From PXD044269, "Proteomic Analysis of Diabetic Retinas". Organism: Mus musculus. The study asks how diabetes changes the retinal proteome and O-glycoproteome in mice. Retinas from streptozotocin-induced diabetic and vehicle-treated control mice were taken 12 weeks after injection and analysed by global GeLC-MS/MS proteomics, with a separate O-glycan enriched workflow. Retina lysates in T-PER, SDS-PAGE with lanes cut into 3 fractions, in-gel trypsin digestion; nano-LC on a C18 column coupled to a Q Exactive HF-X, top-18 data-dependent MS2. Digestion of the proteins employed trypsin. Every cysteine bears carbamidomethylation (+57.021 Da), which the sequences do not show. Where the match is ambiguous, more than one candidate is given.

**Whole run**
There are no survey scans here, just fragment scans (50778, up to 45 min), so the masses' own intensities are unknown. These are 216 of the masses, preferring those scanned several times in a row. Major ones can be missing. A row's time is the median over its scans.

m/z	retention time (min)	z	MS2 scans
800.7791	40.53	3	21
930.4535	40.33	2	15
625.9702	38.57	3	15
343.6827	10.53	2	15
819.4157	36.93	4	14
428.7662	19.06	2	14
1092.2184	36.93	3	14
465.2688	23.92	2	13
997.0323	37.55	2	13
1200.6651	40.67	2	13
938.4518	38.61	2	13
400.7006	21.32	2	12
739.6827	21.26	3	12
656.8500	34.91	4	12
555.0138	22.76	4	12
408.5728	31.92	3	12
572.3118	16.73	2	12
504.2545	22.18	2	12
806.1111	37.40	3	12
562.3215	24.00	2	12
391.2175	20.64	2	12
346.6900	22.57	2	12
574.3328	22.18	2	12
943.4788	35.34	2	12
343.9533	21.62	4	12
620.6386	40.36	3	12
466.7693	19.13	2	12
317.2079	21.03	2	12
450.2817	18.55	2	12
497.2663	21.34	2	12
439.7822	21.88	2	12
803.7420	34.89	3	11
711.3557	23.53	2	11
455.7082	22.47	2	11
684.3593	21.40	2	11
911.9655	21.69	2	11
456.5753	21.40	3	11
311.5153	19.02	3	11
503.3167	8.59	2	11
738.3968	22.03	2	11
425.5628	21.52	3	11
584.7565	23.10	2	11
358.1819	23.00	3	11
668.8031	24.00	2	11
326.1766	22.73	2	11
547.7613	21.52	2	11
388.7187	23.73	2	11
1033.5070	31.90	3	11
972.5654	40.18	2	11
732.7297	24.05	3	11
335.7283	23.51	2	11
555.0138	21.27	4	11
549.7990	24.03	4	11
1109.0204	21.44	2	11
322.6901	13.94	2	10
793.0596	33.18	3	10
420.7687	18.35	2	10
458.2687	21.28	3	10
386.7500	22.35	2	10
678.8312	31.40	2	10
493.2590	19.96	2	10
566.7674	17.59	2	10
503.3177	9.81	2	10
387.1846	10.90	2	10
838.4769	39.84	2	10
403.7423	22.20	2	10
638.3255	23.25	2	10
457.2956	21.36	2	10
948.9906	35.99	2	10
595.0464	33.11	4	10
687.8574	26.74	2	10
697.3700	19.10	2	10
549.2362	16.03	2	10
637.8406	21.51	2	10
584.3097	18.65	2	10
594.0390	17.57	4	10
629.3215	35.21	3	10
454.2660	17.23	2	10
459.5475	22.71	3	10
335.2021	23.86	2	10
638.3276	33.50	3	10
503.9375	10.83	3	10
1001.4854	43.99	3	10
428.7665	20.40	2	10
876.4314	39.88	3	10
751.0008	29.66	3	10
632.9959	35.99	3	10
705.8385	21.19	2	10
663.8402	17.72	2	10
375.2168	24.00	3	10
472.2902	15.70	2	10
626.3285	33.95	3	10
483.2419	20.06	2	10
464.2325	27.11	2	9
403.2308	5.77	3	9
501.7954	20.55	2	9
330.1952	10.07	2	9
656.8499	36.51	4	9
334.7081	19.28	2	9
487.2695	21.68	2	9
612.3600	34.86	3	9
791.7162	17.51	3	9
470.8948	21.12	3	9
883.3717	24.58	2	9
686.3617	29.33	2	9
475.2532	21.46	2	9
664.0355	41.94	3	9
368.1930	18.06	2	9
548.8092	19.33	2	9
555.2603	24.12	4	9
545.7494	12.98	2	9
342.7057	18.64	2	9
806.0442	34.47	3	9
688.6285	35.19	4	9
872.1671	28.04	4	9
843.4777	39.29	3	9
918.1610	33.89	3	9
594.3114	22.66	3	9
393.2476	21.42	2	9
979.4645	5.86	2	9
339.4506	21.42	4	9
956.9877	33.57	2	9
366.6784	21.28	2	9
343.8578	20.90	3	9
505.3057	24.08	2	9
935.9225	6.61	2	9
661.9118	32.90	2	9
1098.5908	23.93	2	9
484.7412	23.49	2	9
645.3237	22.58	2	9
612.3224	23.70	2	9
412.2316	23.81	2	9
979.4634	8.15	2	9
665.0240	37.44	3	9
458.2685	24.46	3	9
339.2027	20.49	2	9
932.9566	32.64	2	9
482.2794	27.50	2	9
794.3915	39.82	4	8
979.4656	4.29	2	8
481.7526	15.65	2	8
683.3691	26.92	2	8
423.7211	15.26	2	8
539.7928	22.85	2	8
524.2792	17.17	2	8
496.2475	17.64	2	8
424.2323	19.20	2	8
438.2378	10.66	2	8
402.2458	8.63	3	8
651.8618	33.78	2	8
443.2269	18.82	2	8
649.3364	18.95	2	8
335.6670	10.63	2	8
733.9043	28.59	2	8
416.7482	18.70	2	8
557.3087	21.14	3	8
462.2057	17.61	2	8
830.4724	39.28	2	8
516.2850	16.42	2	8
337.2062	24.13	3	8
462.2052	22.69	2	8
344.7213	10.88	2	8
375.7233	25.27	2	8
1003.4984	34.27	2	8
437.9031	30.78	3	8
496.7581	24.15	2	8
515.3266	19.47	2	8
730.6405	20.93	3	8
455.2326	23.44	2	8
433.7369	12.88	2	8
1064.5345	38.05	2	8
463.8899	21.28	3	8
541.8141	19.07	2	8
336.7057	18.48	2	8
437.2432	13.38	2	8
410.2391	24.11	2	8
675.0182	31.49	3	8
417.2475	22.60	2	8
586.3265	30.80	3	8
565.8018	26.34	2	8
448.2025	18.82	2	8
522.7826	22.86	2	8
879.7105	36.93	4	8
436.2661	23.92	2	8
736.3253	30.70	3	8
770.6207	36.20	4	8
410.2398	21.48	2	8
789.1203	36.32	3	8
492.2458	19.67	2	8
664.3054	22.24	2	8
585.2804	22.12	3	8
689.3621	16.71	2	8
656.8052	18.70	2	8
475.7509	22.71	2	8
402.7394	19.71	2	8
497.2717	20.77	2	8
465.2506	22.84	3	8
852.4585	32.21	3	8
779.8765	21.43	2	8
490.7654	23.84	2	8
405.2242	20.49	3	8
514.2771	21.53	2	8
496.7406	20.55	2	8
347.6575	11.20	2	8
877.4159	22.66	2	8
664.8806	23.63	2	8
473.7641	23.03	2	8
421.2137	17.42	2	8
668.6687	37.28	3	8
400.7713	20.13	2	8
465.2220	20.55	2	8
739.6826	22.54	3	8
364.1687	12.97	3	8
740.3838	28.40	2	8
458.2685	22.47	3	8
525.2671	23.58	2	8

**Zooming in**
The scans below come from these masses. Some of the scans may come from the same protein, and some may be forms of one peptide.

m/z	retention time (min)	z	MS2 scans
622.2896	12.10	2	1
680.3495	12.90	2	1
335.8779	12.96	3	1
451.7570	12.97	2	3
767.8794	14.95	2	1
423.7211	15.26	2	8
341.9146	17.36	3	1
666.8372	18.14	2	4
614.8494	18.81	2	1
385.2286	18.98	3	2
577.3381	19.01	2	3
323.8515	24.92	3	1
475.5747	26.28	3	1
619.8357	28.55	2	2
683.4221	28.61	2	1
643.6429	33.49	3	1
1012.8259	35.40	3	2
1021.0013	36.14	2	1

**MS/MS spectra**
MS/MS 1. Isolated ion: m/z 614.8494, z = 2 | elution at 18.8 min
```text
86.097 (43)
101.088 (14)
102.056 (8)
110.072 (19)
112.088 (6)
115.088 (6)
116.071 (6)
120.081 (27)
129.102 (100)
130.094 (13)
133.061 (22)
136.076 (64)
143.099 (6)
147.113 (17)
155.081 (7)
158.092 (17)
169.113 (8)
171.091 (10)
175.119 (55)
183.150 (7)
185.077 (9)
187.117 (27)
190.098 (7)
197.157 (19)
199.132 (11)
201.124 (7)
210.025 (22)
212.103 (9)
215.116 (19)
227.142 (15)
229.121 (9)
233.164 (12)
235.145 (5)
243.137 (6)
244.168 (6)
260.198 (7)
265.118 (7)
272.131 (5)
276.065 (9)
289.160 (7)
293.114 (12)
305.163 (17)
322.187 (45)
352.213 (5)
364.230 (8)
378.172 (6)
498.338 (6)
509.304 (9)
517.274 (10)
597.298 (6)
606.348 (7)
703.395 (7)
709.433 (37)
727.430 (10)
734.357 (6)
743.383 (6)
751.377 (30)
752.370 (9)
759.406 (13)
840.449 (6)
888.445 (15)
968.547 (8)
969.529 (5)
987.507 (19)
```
Best hit: KIVELEVENR
Probability: 0.99
Other contenders: none
Source protein: Microtubule cross-linking factor 3 (Mtcl3, Q6NZL0) (or a close relative)
Peak labels:
| m/z | ion |
|---|---|
| 175.119 | y1+ |
| 86.097 | L/I immonium |
| 987.507 | y8+ |
| 158.092 | y1-NH3+ |
| 888.445 | y7+ |
| 759.406 | y6+ |
| 517.274 | y4+ |
| 102.056 | E immonium |
| 289.160 | y2+ |
| 112.088 | R-NH3 immonium |
| 272.131 | y2-NH3+ |

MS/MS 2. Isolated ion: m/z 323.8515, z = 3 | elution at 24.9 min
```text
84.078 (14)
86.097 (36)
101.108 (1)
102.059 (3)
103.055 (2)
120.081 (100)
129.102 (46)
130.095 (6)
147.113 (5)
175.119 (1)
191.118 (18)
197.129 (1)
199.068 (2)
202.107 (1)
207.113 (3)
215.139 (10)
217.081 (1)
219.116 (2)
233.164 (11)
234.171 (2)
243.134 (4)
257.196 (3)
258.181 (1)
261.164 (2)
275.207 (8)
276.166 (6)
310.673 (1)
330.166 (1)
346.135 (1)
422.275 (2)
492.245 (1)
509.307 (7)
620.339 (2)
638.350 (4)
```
Best hit: AFLESFKK
Probability: 0.99
Other contenders: none
Source protein: Peripherin-2 (Prph2, P15499)
Peak labels:
| m/z | ion |
|---|---|
| 120.081 | F immonium |
| 129.102 | y1-H2O+ |
| 86.097 | L/I immonium |
| 191.118 | a2+ |
| 215.139 | internal LE-CO |
| 275.207 | y2+ |
| 509.307 | y4+ |
| 147.113 | y1+ |
| 638.350 | y5+ |
| 243.134 | internal LE |
| 257.196 | y2-H2O+ |
| 620.339 | y5-H2O+ |
| 422.275 | y3+ |
| 219.116 | b2+ |
| 310.673 | y5-H2O++ |
| 258.181 | y2-NH3+ |
| 217.081 | internal ES |
| 330.166 | internal LES |
| 492.245 | internal ESFK |
| 101.108 | K immonium |

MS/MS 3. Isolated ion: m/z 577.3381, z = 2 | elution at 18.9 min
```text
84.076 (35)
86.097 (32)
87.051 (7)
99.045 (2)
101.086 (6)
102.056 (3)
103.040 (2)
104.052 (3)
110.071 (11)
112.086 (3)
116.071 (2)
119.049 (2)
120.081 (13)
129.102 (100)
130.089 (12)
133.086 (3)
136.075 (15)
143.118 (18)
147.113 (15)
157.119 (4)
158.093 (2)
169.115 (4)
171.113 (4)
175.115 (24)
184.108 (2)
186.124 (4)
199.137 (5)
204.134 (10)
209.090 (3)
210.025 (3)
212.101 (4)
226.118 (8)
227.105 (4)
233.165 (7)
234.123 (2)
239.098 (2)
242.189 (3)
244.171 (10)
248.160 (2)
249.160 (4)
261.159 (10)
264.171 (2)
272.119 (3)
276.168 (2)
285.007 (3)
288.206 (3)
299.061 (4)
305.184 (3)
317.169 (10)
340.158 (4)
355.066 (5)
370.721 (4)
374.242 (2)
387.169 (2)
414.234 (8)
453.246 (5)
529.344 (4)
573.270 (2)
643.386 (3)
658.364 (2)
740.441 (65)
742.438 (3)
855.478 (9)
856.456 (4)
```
Best hit: GLKDPNQLIR
Probability: 0.99
Other contenders: none
Source protein: AP-3 complex subunit beta-2 (Ap3b2, Q9JME5)
Peak labels:
| m/z | ion |
|---|---|
| 740.441 | y6+ |
| 86.097 | L/I immonium |
| 175.115 | y1+ |
| 143.118 | a2+ |
| 855.478 | y7+ |
| 414.234 | b4+ |
| 453.246 | internal PNQL |
| 171.113 | b2+ |
| 370.721 | y6++ |
| 529.344 | y4+ |
| 288.206 | y2+ |
| 112.086 | R-NH3 immonium |
| 643.386 | y5+ |
| 158.093 | y1-NH3+ |

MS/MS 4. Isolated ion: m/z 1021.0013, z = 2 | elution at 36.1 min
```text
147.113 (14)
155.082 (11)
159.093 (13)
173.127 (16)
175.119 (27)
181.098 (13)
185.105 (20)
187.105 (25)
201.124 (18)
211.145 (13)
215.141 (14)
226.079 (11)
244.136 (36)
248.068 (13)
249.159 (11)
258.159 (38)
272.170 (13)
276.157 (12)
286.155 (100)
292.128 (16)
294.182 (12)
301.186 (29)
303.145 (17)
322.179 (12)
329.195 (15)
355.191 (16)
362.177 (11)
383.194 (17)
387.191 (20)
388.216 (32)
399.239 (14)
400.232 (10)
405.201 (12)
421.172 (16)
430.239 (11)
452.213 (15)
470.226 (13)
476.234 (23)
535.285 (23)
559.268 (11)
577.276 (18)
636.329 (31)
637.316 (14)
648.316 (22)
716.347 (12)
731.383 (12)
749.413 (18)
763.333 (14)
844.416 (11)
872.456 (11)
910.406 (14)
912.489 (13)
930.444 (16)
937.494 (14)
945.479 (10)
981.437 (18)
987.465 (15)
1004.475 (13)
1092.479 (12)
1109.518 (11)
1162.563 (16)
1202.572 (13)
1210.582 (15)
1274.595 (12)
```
Best hit: VWLYQELQAFDATAEEK
Probability: 0.99
Other contenders: none
Source protein: ABPBG7 (Scgb2b7, D3YYY1)
Peak labels:
| m/z | ion |
|---|---|
| 286.155 | b2+ |
| 258.159 | a2+ |
| 476.234 | y4+ |
| 648.316 | y6+ |
| 387.191 | y3-H2O+ |
| 577.276 | y5+ |
| 981.437 | y9+ |
| 421.172 | internal YQE |
| 763.333 | y7+ |
| 399.239 | b3+ |
| 910.406 | y8+ |
| 147.113 | y1+ |
| 159.093 | W immonium |
| 276.157 | y2+ |
| 405.201 | y3+ |
| 1092.479 | y10-NH3+ |
| 1109.518 | y10+ |
| 559.268 | y5-H2O+ |

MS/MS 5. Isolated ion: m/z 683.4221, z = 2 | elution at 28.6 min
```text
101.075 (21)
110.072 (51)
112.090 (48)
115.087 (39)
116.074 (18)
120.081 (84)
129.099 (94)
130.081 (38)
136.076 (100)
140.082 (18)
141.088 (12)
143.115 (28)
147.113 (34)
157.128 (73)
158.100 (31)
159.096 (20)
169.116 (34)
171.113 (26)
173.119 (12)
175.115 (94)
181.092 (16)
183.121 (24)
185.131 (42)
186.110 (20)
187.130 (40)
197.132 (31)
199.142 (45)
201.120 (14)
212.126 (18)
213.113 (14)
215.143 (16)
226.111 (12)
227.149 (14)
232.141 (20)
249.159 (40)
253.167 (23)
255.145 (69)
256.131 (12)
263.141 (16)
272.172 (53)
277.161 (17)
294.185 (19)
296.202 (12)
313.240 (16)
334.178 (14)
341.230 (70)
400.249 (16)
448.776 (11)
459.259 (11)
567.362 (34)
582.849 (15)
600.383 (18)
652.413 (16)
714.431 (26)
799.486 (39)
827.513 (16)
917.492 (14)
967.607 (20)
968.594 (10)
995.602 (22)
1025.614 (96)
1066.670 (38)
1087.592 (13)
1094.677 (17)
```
Best hit: ALRPTIFPVVPR
Probability: 0.99
Other contenders: none
Source protein: Long-chain-fatty-acid--CoA ligase 6 (Acsl6, Q91WC3)
Peak labels:
| m/z | ion |
|---|---|
| 1025.614 | y9+ |
| 120.081 | F immonium |
| 341.230 | b3+ |
| 255.145 | y2-NH3+ |
| 272.172 | y2+ |
| 185.131 | b2+ |
| 799.486 | b7+ |
| 567.362 | y5+ |
| 714.431 | y6+ |
| 995.602 | b9+ |
| 967.607 | a9+ |
| 1094.677 | b10+ |
| 313.240 | a3+ |
| 652.413 | b6+ |
| 827.513 | y7+ |
| 400.249 | b7++ |
| 582.849 | y10-NH3++ |
| 448.776 | b8++ |
| 459.259 | internal PTIF |

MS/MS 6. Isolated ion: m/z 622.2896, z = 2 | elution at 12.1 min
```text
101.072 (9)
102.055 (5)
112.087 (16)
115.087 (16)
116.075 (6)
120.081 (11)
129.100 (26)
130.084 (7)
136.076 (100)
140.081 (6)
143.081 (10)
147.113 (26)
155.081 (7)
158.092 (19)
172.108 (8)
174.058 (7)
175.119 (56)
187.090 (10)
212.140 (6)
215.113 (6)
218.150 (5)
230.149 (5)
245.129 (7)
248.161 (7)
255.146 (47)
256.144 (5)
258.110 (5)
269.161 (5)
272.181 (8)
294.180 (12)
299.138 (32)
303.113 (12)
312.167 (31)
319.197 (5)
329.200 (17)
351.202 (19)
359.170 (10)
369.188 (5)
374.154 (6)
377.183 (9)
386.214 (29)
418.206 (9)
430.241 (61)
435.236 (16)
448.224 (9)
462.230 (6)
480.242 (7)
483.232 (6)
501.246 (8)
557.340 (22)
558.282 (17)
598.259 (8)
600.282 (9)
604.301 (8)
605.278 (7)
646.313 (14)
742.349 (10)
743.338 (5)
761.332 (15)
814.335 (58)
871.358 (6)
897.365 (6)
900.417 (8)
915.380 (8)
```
Best hit: YYRDTDTPGR
Probability: 0.99
Other contenders: none
Source protein: Peripherin-2 (Prph2, P15499)
Peak labels:
| m/z | ion |
|---|---|
| 136.076 | Y immonium |
| 430.241 | y4+ |
| 814.335 | b6+ |
| 175.119 | y1+ |
| 299.138 | a2+ |
| 312.167 | y3-NH3+ |
| 158.092 | y1-NH3+ |
| 112.087 | R-NH3 immonium |
| 761.332 | y7+ |
| 646.313 | y6+ |
| 915.380 | b7+ |
| 598.259 | b4+ |
| 900.417 | y8-NH3+ |
| 155.081 | internal PG |
| 215.113 | y2-NH3+ |
| 483.232 | b3+ |
| 897.365 | b7-H2O+ |
| 743.338 | y7-H2O+ |

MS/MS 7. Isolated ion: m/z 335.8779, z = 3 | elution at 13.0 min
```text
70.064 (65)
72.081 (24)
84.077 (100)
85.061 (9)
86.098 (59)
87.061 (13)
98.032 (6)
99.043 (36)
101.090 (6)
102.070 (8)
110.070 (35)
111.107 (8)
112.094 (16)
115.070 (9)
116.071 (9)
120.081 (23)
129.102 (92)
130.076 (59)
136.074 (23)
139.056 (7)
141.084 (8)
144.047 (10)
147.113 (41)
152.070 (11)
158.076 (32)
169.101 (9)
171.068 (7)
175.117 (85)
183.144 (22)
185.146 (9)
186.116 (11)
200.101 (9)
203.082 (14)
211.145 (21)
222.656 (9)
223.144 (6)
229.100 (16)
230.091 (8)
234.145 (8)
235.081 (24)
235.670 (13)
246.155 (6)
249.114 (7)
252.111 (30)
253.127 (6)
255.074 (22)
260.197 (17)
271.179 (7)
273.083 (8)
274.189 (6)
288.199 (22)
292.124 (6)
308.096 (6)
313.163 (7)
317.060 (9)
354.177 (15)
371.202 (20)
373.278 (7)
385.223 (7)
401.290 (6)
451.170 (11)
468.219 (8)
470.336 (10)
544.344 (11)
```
Best hit: NHVGKPLLK
Probability: 0.99
Other contenders: none
Source protein: Protein FAM98B (Fam98b, Q80VD1) (or a close relative)
Peak labels:
| m/z | ion |
|---|---|
| 129.102 | y1-H2O+ |
| 70.064 | P immonium |
| 86.098 | L/I immonium |
| 147.113 | y1+ |
| 110.070 | H immonium |
| 252.111 | b2+ |
| 72.081 | V immonium |
| 235.081 | b2-NH3+ |
| 260.197 | y2+ |
| 235.670 | y4++ |
| 470.336 | y4+ |
| 373.278 | y3+ |

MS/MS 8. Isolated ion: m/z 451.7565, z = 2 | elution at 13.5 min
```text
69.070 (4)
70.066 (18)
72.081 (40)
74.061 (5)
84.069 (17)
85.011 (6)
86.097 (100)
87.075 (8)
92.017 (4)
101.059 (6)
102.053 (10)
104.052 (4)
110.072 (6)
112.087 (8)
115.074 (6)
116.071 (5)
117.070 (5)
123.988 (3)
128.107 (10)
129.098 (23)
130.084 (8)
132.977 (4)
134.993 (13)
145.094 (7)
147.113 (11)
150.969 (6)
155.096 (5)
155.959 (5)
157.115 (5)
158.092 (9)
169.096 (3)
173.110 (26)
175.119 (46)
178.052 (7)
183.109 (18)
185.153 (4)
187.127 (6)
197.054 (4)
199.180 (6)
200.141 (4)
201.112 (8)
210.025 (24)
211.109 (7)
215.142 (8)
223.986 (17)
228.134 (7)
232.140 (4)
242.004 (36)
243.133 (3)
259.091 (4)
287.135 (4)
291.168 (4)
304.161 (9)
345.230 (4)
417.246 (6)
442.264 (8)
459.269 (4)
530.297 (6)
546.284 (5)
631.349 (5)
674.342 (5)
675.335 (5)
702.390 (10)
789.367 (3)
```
Best hit: VTATANLGR
Probability: 0.99
Other contenders: none
Source protein: AP-3 complex subunit beta-2 (Ap3b2, Q9JME5)
Peak labels:
| m/z | ion |
|---|---|
| 86.097 | L/I immonium |
| 175.119 | y1+ |
| 72.081 | V immonium |
| 702.390 | y7+ |
| 158.092 | y1-NH3+ |
| 112.087 | R-NH3 immonium |
| 530.297 | y5+ |
| 631.349 | y6+ |
| 74.061 | T immonium |
| 459.269 | y4+ |
| 287.135 | internal TAN |
| 345.230 | y3+ |
| 232.140 | y2+ |

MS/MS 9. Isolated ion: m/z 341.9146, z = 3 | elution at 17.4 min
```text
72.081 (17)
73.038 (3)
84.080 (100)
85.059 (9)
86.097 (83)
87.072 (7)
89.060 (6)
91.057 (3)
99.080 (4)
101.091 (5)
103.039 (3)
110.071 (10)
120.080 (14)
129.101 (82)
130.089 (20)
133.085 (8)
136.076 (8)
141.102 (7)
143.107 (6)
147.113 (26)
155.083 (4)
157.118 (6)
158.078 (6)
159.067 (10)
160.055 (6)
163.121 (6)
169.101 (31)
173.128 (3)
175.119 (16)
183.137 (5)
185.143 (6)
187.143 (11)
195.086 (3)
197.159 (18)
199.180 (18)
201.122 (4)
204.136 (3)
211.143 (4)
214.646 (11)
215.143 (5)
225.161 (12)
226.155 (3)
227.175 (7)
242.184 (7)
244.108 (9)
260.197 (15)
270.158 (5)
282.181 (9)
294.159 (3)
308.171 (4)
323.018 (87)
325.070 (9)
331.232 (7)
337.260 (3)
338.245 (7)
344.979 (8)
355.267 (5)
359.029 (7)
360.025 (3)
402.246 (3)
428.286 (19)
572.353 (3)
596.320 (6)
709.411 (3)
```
Best hit: KLILKPAIK
Probability: 0.99
Other contenders: none
Source protein: Microtubule-associated protein 2 (Map2, P20357)
Peak labels:
| m/z | ion |
|---|---|
| 84.080 | K-NH3 immonium |
| 86.097 | L/I immonium |
| 129.101 | y1-H2O+ |
| 147.113 | y1+ |
| 130.089 | y1-NH3+ |
| 428.286 | y4+ |
| 260.197 | y2+ |
| 225.161 | b2-NH3+ |
| 214.646 | y4++ |
| 282.181 | internal PAI |
| 331.232 | y3+ |
| 338.245 | b3-NH3+ |
| 242.184 | b2+ |
| 355.267 | b3+ |
| 337.260 | b3-H2O+ |

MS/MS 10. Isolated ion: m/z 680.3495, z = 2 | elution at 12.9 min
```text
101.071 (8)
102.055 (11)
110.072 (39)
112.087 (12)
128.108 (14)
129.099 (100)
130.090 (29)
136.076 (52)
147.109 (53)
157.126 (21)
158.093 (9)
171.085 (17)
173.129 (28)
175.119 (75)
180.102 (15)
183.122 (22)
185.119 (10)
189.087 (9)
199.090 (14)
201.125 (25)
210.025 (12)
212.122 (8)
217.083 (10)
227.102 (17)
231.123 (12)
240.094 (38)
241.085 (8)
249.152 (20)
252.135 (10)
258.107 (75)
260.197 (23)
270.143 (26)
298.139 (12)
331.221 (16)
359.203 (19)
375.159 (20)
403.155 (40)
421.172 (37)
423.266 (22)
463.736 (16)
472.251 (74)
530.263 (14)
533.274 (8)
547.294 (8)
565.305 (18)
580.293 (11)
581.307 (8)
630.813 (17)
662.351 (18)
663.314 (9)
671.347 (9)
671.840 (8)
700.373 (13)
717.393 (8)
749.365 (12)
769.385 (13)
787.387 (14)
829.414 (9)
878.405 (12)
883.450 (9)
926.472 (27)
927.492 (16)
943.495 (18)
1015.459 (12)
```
Best hit: VTSEPEAVSERR
Probability: 0.99
Other contenders: none
Source protein: Microtubule-associated protein 2 (Map2, P20357)
Peak labels:
| m/z | ion |
|---|---|
| 175.119 | y1+ |
| 472.251 | y8++ |
| 173.129 | a2+ |
| 926.472 | y8-NH3+ |
| 270.143 | b3-H2O+ |
| 201.125 | b2+ |
| 359.203 | y6++ |
| 943.495 | y8+ |
| 630.813 | y11++ |
| 463.736 | y8-NH3++ |
| 331.221 | y2+ |
| 530.263 | y4-NH3+ |
| 700.373 | y6-NH3+ |
| 298.139 | internal PEA |
| 112.087 | R-NH3 immonium |
| 580.293 | y10++ |
| 102.055 | E immonium |
| 671.347 | precursor-H2O++ |
| 829.414 | y7-NH3+ |
| 158.093 | y1-NH3+ |
| 717.393 | y6+ |
| 547.294 | y4+ |
| 671.840 | precursor-NH3++ |

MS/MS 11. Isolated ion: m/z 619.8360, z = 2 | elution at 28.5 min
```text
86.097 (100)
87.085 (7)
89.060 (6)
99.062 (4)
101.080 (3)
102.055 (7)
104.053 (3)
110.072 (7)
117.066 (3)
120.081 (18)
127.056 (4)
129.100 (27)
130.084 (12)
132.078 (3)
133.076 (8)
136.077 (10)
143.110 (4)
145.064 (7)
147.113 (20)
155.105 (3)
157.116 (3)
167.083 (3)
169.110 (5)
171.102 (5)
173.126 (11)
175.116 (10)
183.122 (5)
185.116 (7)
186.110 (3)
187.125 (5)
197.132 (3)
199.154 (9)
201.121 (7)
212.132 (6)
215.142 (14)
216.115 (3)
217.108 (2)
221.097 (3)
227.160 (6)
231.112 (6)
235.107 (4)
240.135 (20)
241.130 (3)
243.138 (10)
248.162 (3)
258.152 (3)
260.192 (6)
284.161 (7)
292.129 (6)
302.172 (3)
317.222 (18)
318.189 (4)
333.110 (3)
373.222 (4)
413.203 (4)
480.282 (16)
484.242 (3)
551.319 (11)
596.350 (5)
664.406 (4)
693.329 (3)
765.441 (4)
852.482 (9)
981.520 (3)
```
Best hit: GSLESTLAYGLK
Probability: 0.99
Other contenders: none
Source protein: Peripherin-2 (Prph2, P15499)
Peak labels:
| m/z | ion |
|---|---|
| 86.097 | L/I immonium |
| 147.113 | y1+ |
| 240.135 | b3-H2O+ |
| 317.222 | y3+ |
| 480.282 | y4+ |
| 551.319 | y5+ |
| 136.077 | Y immonium |
| 852.482 | y8+ |
| 284.161 | internal STL-H2O |
| 102.055 | E immonium |
| 145.064 | b2+ |
| 292.129 | internal AYG |
| 664.406 | y6+ |
| 235.107 | internal AY |
| 765.441 | y7+ |
| 302.172 | internal STL |
| 981.520 | y9+ |
| 117.066 | a2+ |

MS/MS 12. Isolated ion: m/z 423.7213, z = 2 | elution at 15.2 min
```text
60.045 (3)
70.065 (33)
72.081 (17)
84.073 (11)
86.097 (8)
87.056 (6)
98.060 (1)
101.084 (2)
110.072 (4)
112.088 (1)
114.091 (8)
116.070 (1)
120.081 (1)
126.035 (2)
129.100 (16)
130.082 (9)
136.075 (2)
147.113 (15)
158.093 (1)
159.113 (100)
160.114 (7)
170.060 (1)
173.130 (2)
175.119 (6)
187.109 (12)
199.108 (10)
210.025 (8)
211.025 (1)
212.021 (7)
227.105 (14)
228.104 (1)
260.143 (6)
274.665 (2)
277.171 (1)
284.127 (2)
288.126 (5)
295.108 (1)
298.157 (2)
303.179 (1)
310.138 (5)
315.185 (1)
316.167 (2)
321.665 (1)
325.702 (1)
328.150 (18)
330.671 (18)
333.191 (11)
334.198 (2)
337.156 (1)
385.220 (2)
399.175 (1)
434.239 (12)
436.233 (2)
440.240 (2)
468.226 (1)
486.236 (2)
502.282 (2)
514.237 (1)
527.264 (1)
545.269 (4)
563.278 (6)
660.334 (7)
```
Best hit: SVPETWK
Probability: 0.99
Other contenders: none
Source protein: Peripherin-2 (Prph2, P15499)
Peak labels:
| m/z | ion |
|---|---|
| 159.113 | a2+ |
| 70.065 | P immonium |
| 330.671 | y5++ |
| 328.150 | internal PET |
| 72.081 | V immonium |
| 147.113 | y1+ |
| 434.239 | y3+ |
| 187.109 | b2+ |
| 333.191 | y2+ |
| 660.334 | y5+ |
| 563.278 | y4+ |
| 310.138 | internal PET-H2O |
| 545.269 | y4-H2O+ |
| 60.045 | a1+ |
| 316.167 | y2-NH3+ |
| 321.665 | y5-H2O++ |

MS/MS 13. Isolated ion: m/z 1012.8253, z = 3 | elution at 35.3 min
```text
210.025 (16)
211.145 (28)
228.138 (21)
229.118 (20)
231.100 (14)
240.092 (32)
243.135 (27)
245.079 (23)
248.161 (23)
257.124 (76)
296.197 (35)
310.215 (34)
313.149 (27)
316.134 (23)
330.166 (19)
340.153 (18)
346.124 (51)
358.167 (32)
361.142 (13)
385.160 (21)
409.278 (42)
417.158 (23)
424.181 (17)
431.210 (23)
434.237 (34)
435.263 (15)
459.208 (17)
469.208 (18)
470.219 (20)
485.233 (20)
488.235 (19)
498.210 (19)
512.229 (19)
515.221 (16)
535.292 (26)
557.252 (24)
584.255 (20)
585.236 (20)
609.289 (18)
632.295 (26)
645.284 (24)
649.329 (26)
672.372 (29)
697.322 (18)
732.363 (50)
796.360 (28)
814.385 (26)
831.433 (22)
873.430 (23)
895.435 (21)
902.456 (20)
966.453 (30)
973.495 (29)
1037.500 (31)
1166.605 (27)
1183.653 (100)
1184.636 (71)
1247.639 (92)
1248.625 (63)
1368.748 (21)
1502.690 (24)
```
Best hit: NAATEDLWESLESASGKPIAAVM[Oxidation]NTWTK
Probability: 0.90
Other contenders: none
Source protein: Puromycin-sensitive aminopeptidase (Npepps, Q11011)
Peak labels:
| m/z | ion |
|---|---|
| 1247.639 | y11+ |
| 257.124 | b3+ |
| 346.124 | internal TED |
| 732.363 | y6-CH4SO+ |
| 434.237 | y3+ |
| 358.167 | b4+ |
| 1037.500 | y9+ |
| 966.453 | y8+ |
| 796.360 | y6+ |
| 632.295 | y5-NH3+ |
| 535.292 | y4+ |
| 649.329 | y5+ |
| 417.158 | internal ATED |
| 248.161 | y2+ |
| 831.433 | y7-CH4SO+ |
| 1368.748 | y13-CH4SO+ |
| 895.435 | y7+ |
| 330.166 | internal ESL |
| 697.322 | b7-H2O+ |
| 469.208 | b5-H2O+ |
| 459.208 | internal TEDL |

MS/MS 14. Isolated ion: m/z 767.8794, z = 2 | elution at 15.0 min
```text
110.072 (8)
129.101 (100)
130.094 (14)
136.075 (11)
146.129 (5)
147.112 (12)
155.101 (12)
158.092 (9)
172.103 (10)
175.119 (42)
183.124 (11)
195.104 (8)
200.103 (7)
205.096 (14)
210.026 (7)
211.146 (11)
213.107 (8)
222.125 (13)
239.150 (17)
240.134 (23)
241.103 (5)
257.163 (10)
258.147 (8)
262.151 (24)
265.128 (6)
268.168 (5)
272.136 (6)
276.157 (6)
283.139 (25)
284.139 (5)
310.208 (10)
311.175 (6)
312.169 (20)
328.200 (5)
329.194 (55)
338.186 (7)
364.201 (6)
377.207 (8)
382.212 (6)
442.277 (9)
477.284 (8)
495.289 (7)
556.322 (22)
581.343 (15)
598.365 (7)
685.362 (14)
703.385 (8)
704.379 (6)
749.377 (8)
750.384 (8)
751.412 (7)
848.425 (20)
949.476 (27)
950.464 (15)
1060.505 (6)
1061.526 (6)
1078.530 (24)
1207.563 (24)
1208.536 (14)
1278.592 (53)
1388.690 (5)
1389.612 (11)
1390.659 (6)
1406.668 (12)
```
Best hit: KQAEETYENIPGR
Probability: 0.99
Other contenders: none
Source protein: Importin-5 (Ipo5, Q8BKC5)
Peak labels:
| m/z | ion |
|---|---|
| 329.194 | y3+ |
| 1278.592 | y11+ |
| 175.119 | y1+ |
| 949.476 | y8+ |
| 1078.530 | y9+ |
| 1207.563 | y10+ |
| 240.134 | b2-NH3+ |
| 556.322 | y5+ |
| 312.169 | y3-NH3+ |
| 848.425 | y7+ |
| 239.150 | b2-H2O+ |
| 685.362 | y6+ |
| 1406.668 | y12+ |
| 211.146 | internal IP |
| 1389.612 | y12-NH3+ |
| 136.075 | Y immonium |
| 257.163 | b2+ |
| 442.277 | y4+ |
| 158.092 | y1-NH3+ |
| 200.103 | internal QA |
| 382.212 | internal NIPG |
| 1060.505 | y9-H2O+ |
| 311.175 | b3-NH3+ |
| 328.200 | b3+ |
| 268.168 | internal IPG |

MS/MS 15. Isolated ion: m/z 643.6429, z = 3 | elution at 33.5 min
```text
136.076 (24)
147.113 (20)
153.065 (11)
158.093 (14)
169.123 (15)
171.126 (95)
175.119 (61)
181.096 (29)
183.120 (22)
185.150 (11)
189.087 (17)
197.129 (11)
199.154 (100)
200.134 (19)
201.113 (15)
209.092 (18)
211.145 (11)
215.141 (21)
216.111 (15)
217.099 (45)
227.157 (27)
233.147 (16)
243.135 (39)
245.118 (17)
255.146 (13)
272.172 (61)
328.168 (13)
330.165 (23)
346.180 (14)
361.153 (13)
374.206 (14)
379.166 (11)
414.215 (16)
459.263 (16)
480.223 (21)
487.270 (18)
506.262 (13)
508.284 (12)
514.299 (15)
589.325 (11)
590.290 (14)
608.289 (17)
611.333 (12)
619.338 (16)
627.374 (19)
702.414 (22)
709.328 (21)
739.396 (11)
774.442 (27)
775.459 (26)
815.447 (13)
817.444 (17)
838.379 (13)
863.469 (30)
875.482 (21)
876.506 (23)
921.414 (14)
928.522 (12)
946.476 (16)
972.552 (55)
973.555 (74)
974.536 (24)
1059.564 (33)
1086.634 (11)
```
Best hit: SELLM[Oxidation]IIQM[Oxidation]ETQSSMR
Probability: 0.90
Other contenders: none
Source protein: Importin-5 (Ipo5, Q8BKC5)
Peak labels:
| m/z | ion |
|---|---|
| 175.119 | y1+ |
| 330.165 | b3+ |
| 480.223 | y4+ |
| 709.328 | y6+ |
| 608.289 | y5+ |
| 189.087 | a2+ |
| 158.093 | y1-NH3+ |
| 590.290 | b5+ |
| 921.414 | y8-CH4SO+ |
| 838.379 | y7+ |

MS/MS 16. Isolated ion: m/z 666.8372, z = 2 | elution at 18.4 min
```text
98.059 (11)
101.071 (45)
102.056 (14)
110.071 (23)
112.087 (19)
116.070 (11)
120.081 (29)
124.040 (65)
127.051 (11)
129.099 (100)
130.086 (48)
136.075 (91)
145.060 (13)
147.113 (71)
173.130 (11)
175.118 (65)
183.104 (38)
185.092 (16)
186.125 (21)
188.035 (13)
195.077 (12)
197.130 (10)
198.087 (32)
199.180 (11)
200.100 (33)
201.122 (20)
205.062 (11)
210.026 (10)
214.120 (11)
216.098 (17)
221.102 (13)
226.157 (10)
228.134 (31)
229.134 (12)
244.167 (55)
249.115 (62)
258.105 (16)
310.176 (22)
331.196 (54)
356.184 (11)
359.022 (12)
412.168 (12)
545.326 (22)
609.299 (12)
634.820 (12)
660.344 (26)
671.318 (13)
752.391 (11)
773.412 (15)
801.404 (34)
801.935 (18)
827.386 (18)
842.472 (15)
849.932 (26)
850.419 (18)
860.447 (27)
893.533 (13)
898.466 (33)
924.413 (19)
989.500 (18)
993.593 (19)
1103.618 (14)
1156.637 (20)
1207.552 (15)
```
Best hit: GSAQESLDTISPK
Probability: 0.99
Other contenders: none
Source protein: Microtubule-associated protein 2 (Map2, P20357)
Peak labels:
| m/z | ion |
|---|---|
| 147.113 | y1+ |
| 244.167 | y2+ |
| 331.196 | y3+ |
| 130.086 | y1-NH3+ |
| 101.071 | Q immonium |
| 198.087 | b3-H2O+ |
| 660.344 | y6+ |
| 545.326 | y5+ |
| 989.500 | y9+ |
| 216.098 | b3+ |
| 842.472 | y8-H2O+ |
| 102.056 | E immonium |
| 145.060 | b2+ |
| 127.051 | b2-H2O+ |

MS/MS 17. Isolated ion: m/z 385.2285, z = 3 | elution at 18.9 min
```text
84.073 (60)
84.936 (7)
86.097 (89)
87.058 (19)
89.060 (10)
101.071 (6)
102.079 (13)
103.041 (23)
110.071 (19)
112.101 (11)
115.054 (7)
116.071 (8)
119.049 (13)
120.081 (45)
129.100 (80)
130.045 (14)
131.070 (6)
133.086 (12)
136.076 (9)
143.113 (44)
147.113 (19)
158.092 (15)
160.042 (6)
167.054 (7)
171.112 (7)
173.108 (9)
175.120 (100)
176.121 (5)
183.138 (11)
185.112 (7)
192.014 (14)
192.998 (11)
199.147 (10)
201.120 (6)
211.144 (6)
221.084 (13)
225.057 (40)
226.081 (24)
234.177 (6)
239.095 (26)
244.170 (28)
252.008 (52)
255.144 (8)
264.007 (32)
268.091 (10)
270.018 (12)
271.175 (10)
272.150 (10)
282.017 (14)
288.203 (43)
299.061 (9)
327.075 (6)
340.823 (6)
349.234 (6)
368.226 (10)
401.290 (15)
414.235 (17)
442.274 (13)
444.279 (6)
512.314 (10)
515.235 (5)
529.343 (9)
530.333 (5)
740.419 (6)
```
The same neutral mass as scan 3, at another charge and at about the same time. The peaks in common include scan 3's b2+, b4+, y1+, y2+ and y4+.
Best hit: GLKDPNQLIR
Probability: 0.99
Other contenders: none
Source protein: AP-3 complex subunit beta-2 (Ap3b2, Q9JME5)
Peak labels:
| m/z | ion |
|---|---|
| 175.120 | y1+ |
| 86.097 | L/I immonium |
| 288.203 | y2+ |
| 414.235 | b4+ |
| 401.290 | y3+ |
| 158.092 | y1-NH3+ |
| 271.175 | y2-NH3+ |
| 512.314 | y4-NH3+ |
| 529.343 | y4+ |
| 171.112 | b2+ |
| 101.071 | Q immonium |

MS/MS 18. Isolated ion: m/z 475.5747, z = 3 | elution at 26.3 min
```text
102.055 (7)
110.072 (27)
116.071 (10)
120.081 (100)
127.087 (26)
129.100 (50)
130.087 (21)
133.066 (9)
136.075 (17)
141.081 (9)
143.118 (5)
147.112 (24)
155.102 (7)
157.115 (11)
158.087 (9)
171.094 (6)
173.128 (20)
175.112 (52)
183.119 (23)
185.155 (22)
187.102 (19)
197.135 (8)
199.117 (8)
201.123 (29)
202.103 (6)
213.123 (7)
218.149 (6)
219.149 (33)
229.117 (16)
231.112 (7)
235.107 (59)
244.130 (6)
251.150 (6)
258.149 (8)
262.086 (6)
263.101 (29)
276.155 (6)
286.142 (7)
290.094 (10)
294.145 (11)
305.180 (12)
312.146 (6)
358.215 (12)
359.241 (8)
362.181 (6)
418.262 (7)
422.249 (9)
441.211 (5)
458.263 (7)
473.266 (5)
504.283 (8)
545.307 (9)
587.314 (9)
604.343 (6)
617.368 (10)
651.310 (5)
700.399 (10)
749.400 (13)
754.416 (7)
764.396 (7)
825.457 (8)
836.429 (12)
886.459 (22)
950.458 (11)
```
Best hit: IDFVGELNDKM[Oxidation]K
Probability: 0.99
Other contenders: none
Source protein: Puromycin-sensitive aminopeptidase (Npepps, Q11011)
Peak labels:
| m/z | ion |
|---|---|
| 120.081 | F immonium |
| 129.100 | y1-H2O+ |
| 201.123 | a2+ |
| 147.112 | y1+ |
| 886.459 | y8-CH4SO+ |
| 130.087 | y1-NH3+ |
| 229.117 | b2+ |
| 294.145 | y2+ |
| 950.458 | y8+ |
| 700.399 | y6-CH4SO+ |
| 587.314 | y5-CH4SO+ |
| 102.055 | E immonium |
| 764.396 | y6+ |
| 651.310 | y5+ |

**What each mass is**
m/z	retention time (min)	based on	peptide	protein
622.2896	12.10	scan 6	YYRDTDTPGR	Prph2
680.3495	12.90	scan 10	VTSEPEAVSERR	Map2
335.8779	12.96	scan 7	NHVGKPLLK	Fam98b (or a close relative)
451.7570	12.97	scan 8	VTATANLGR	Ap3b2
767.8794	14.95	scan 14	KQAEETYENIPGR	Ipo5
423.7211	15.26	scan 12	SVPETWK	Prph2
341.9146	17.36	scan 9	KLILKPAIK	Map2
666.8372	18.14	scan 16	GSAQESLDTISPK	Map2
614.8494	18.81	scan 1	KIVELEVENR	Mtcl3 (or a close relative)
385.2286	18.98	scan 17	GLKDPNQLIR	Ap3b2
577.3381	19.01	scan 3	GLKDPNQLIR	Ap3b2
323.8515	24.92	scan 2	AFLESFKK	Prph2
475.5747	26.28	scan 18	IDFVGELNDKM[Oxidation]K	Npepps
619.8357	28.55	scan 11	GSLESTLAYGLK	Prph2
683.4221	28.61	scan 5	ALRPTIFPVVPR	Acsl6
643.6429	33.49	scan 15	SELLM[Oxidation]IIQM[Oxidation]ETQSSMR	Ipo5
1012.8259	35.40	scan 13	NAATEDLWESLESASGKPIAAVM[Oxidation]NTWTK	Npepps
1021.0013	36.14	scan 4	VWLYQELQAFDATAEEK	Scgb2b7

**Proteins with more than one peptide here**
- Scans 2, 6, 11 and 12: 4 peptides of Peripherin-2 (Prph2, P15499). These scans cover residues 124-135, 140-149 and 311-325 of its 346 residues.
- Scans 3, 8 and 17: 2 peptides of AP-3 complex subunit beta-2 (Ap3b2, Q9JME5). These scans cover residues 118-127 and 1015-1023 of its 1082 residues.
- Scans 9, 10 and 16: 3 peptides of Microtubule-associated protein 2 (Map2, P20357). These scans cover residues 518-529, 598-610 and 1489-1497 of its 1828 residues.
- Scans 13 and 18: 2 peptides of Puromycin-sensitive aminopeptidase (Npepps, Q11011). These scans cover residues 147-158 and 473-500 of its 920 residues.
- Scans 14 and 15: 2 peptides of Importin-5 (Ipo5, Q8BKC5). These scans cover residues 27-39 and 91-106 of its 1097 residues.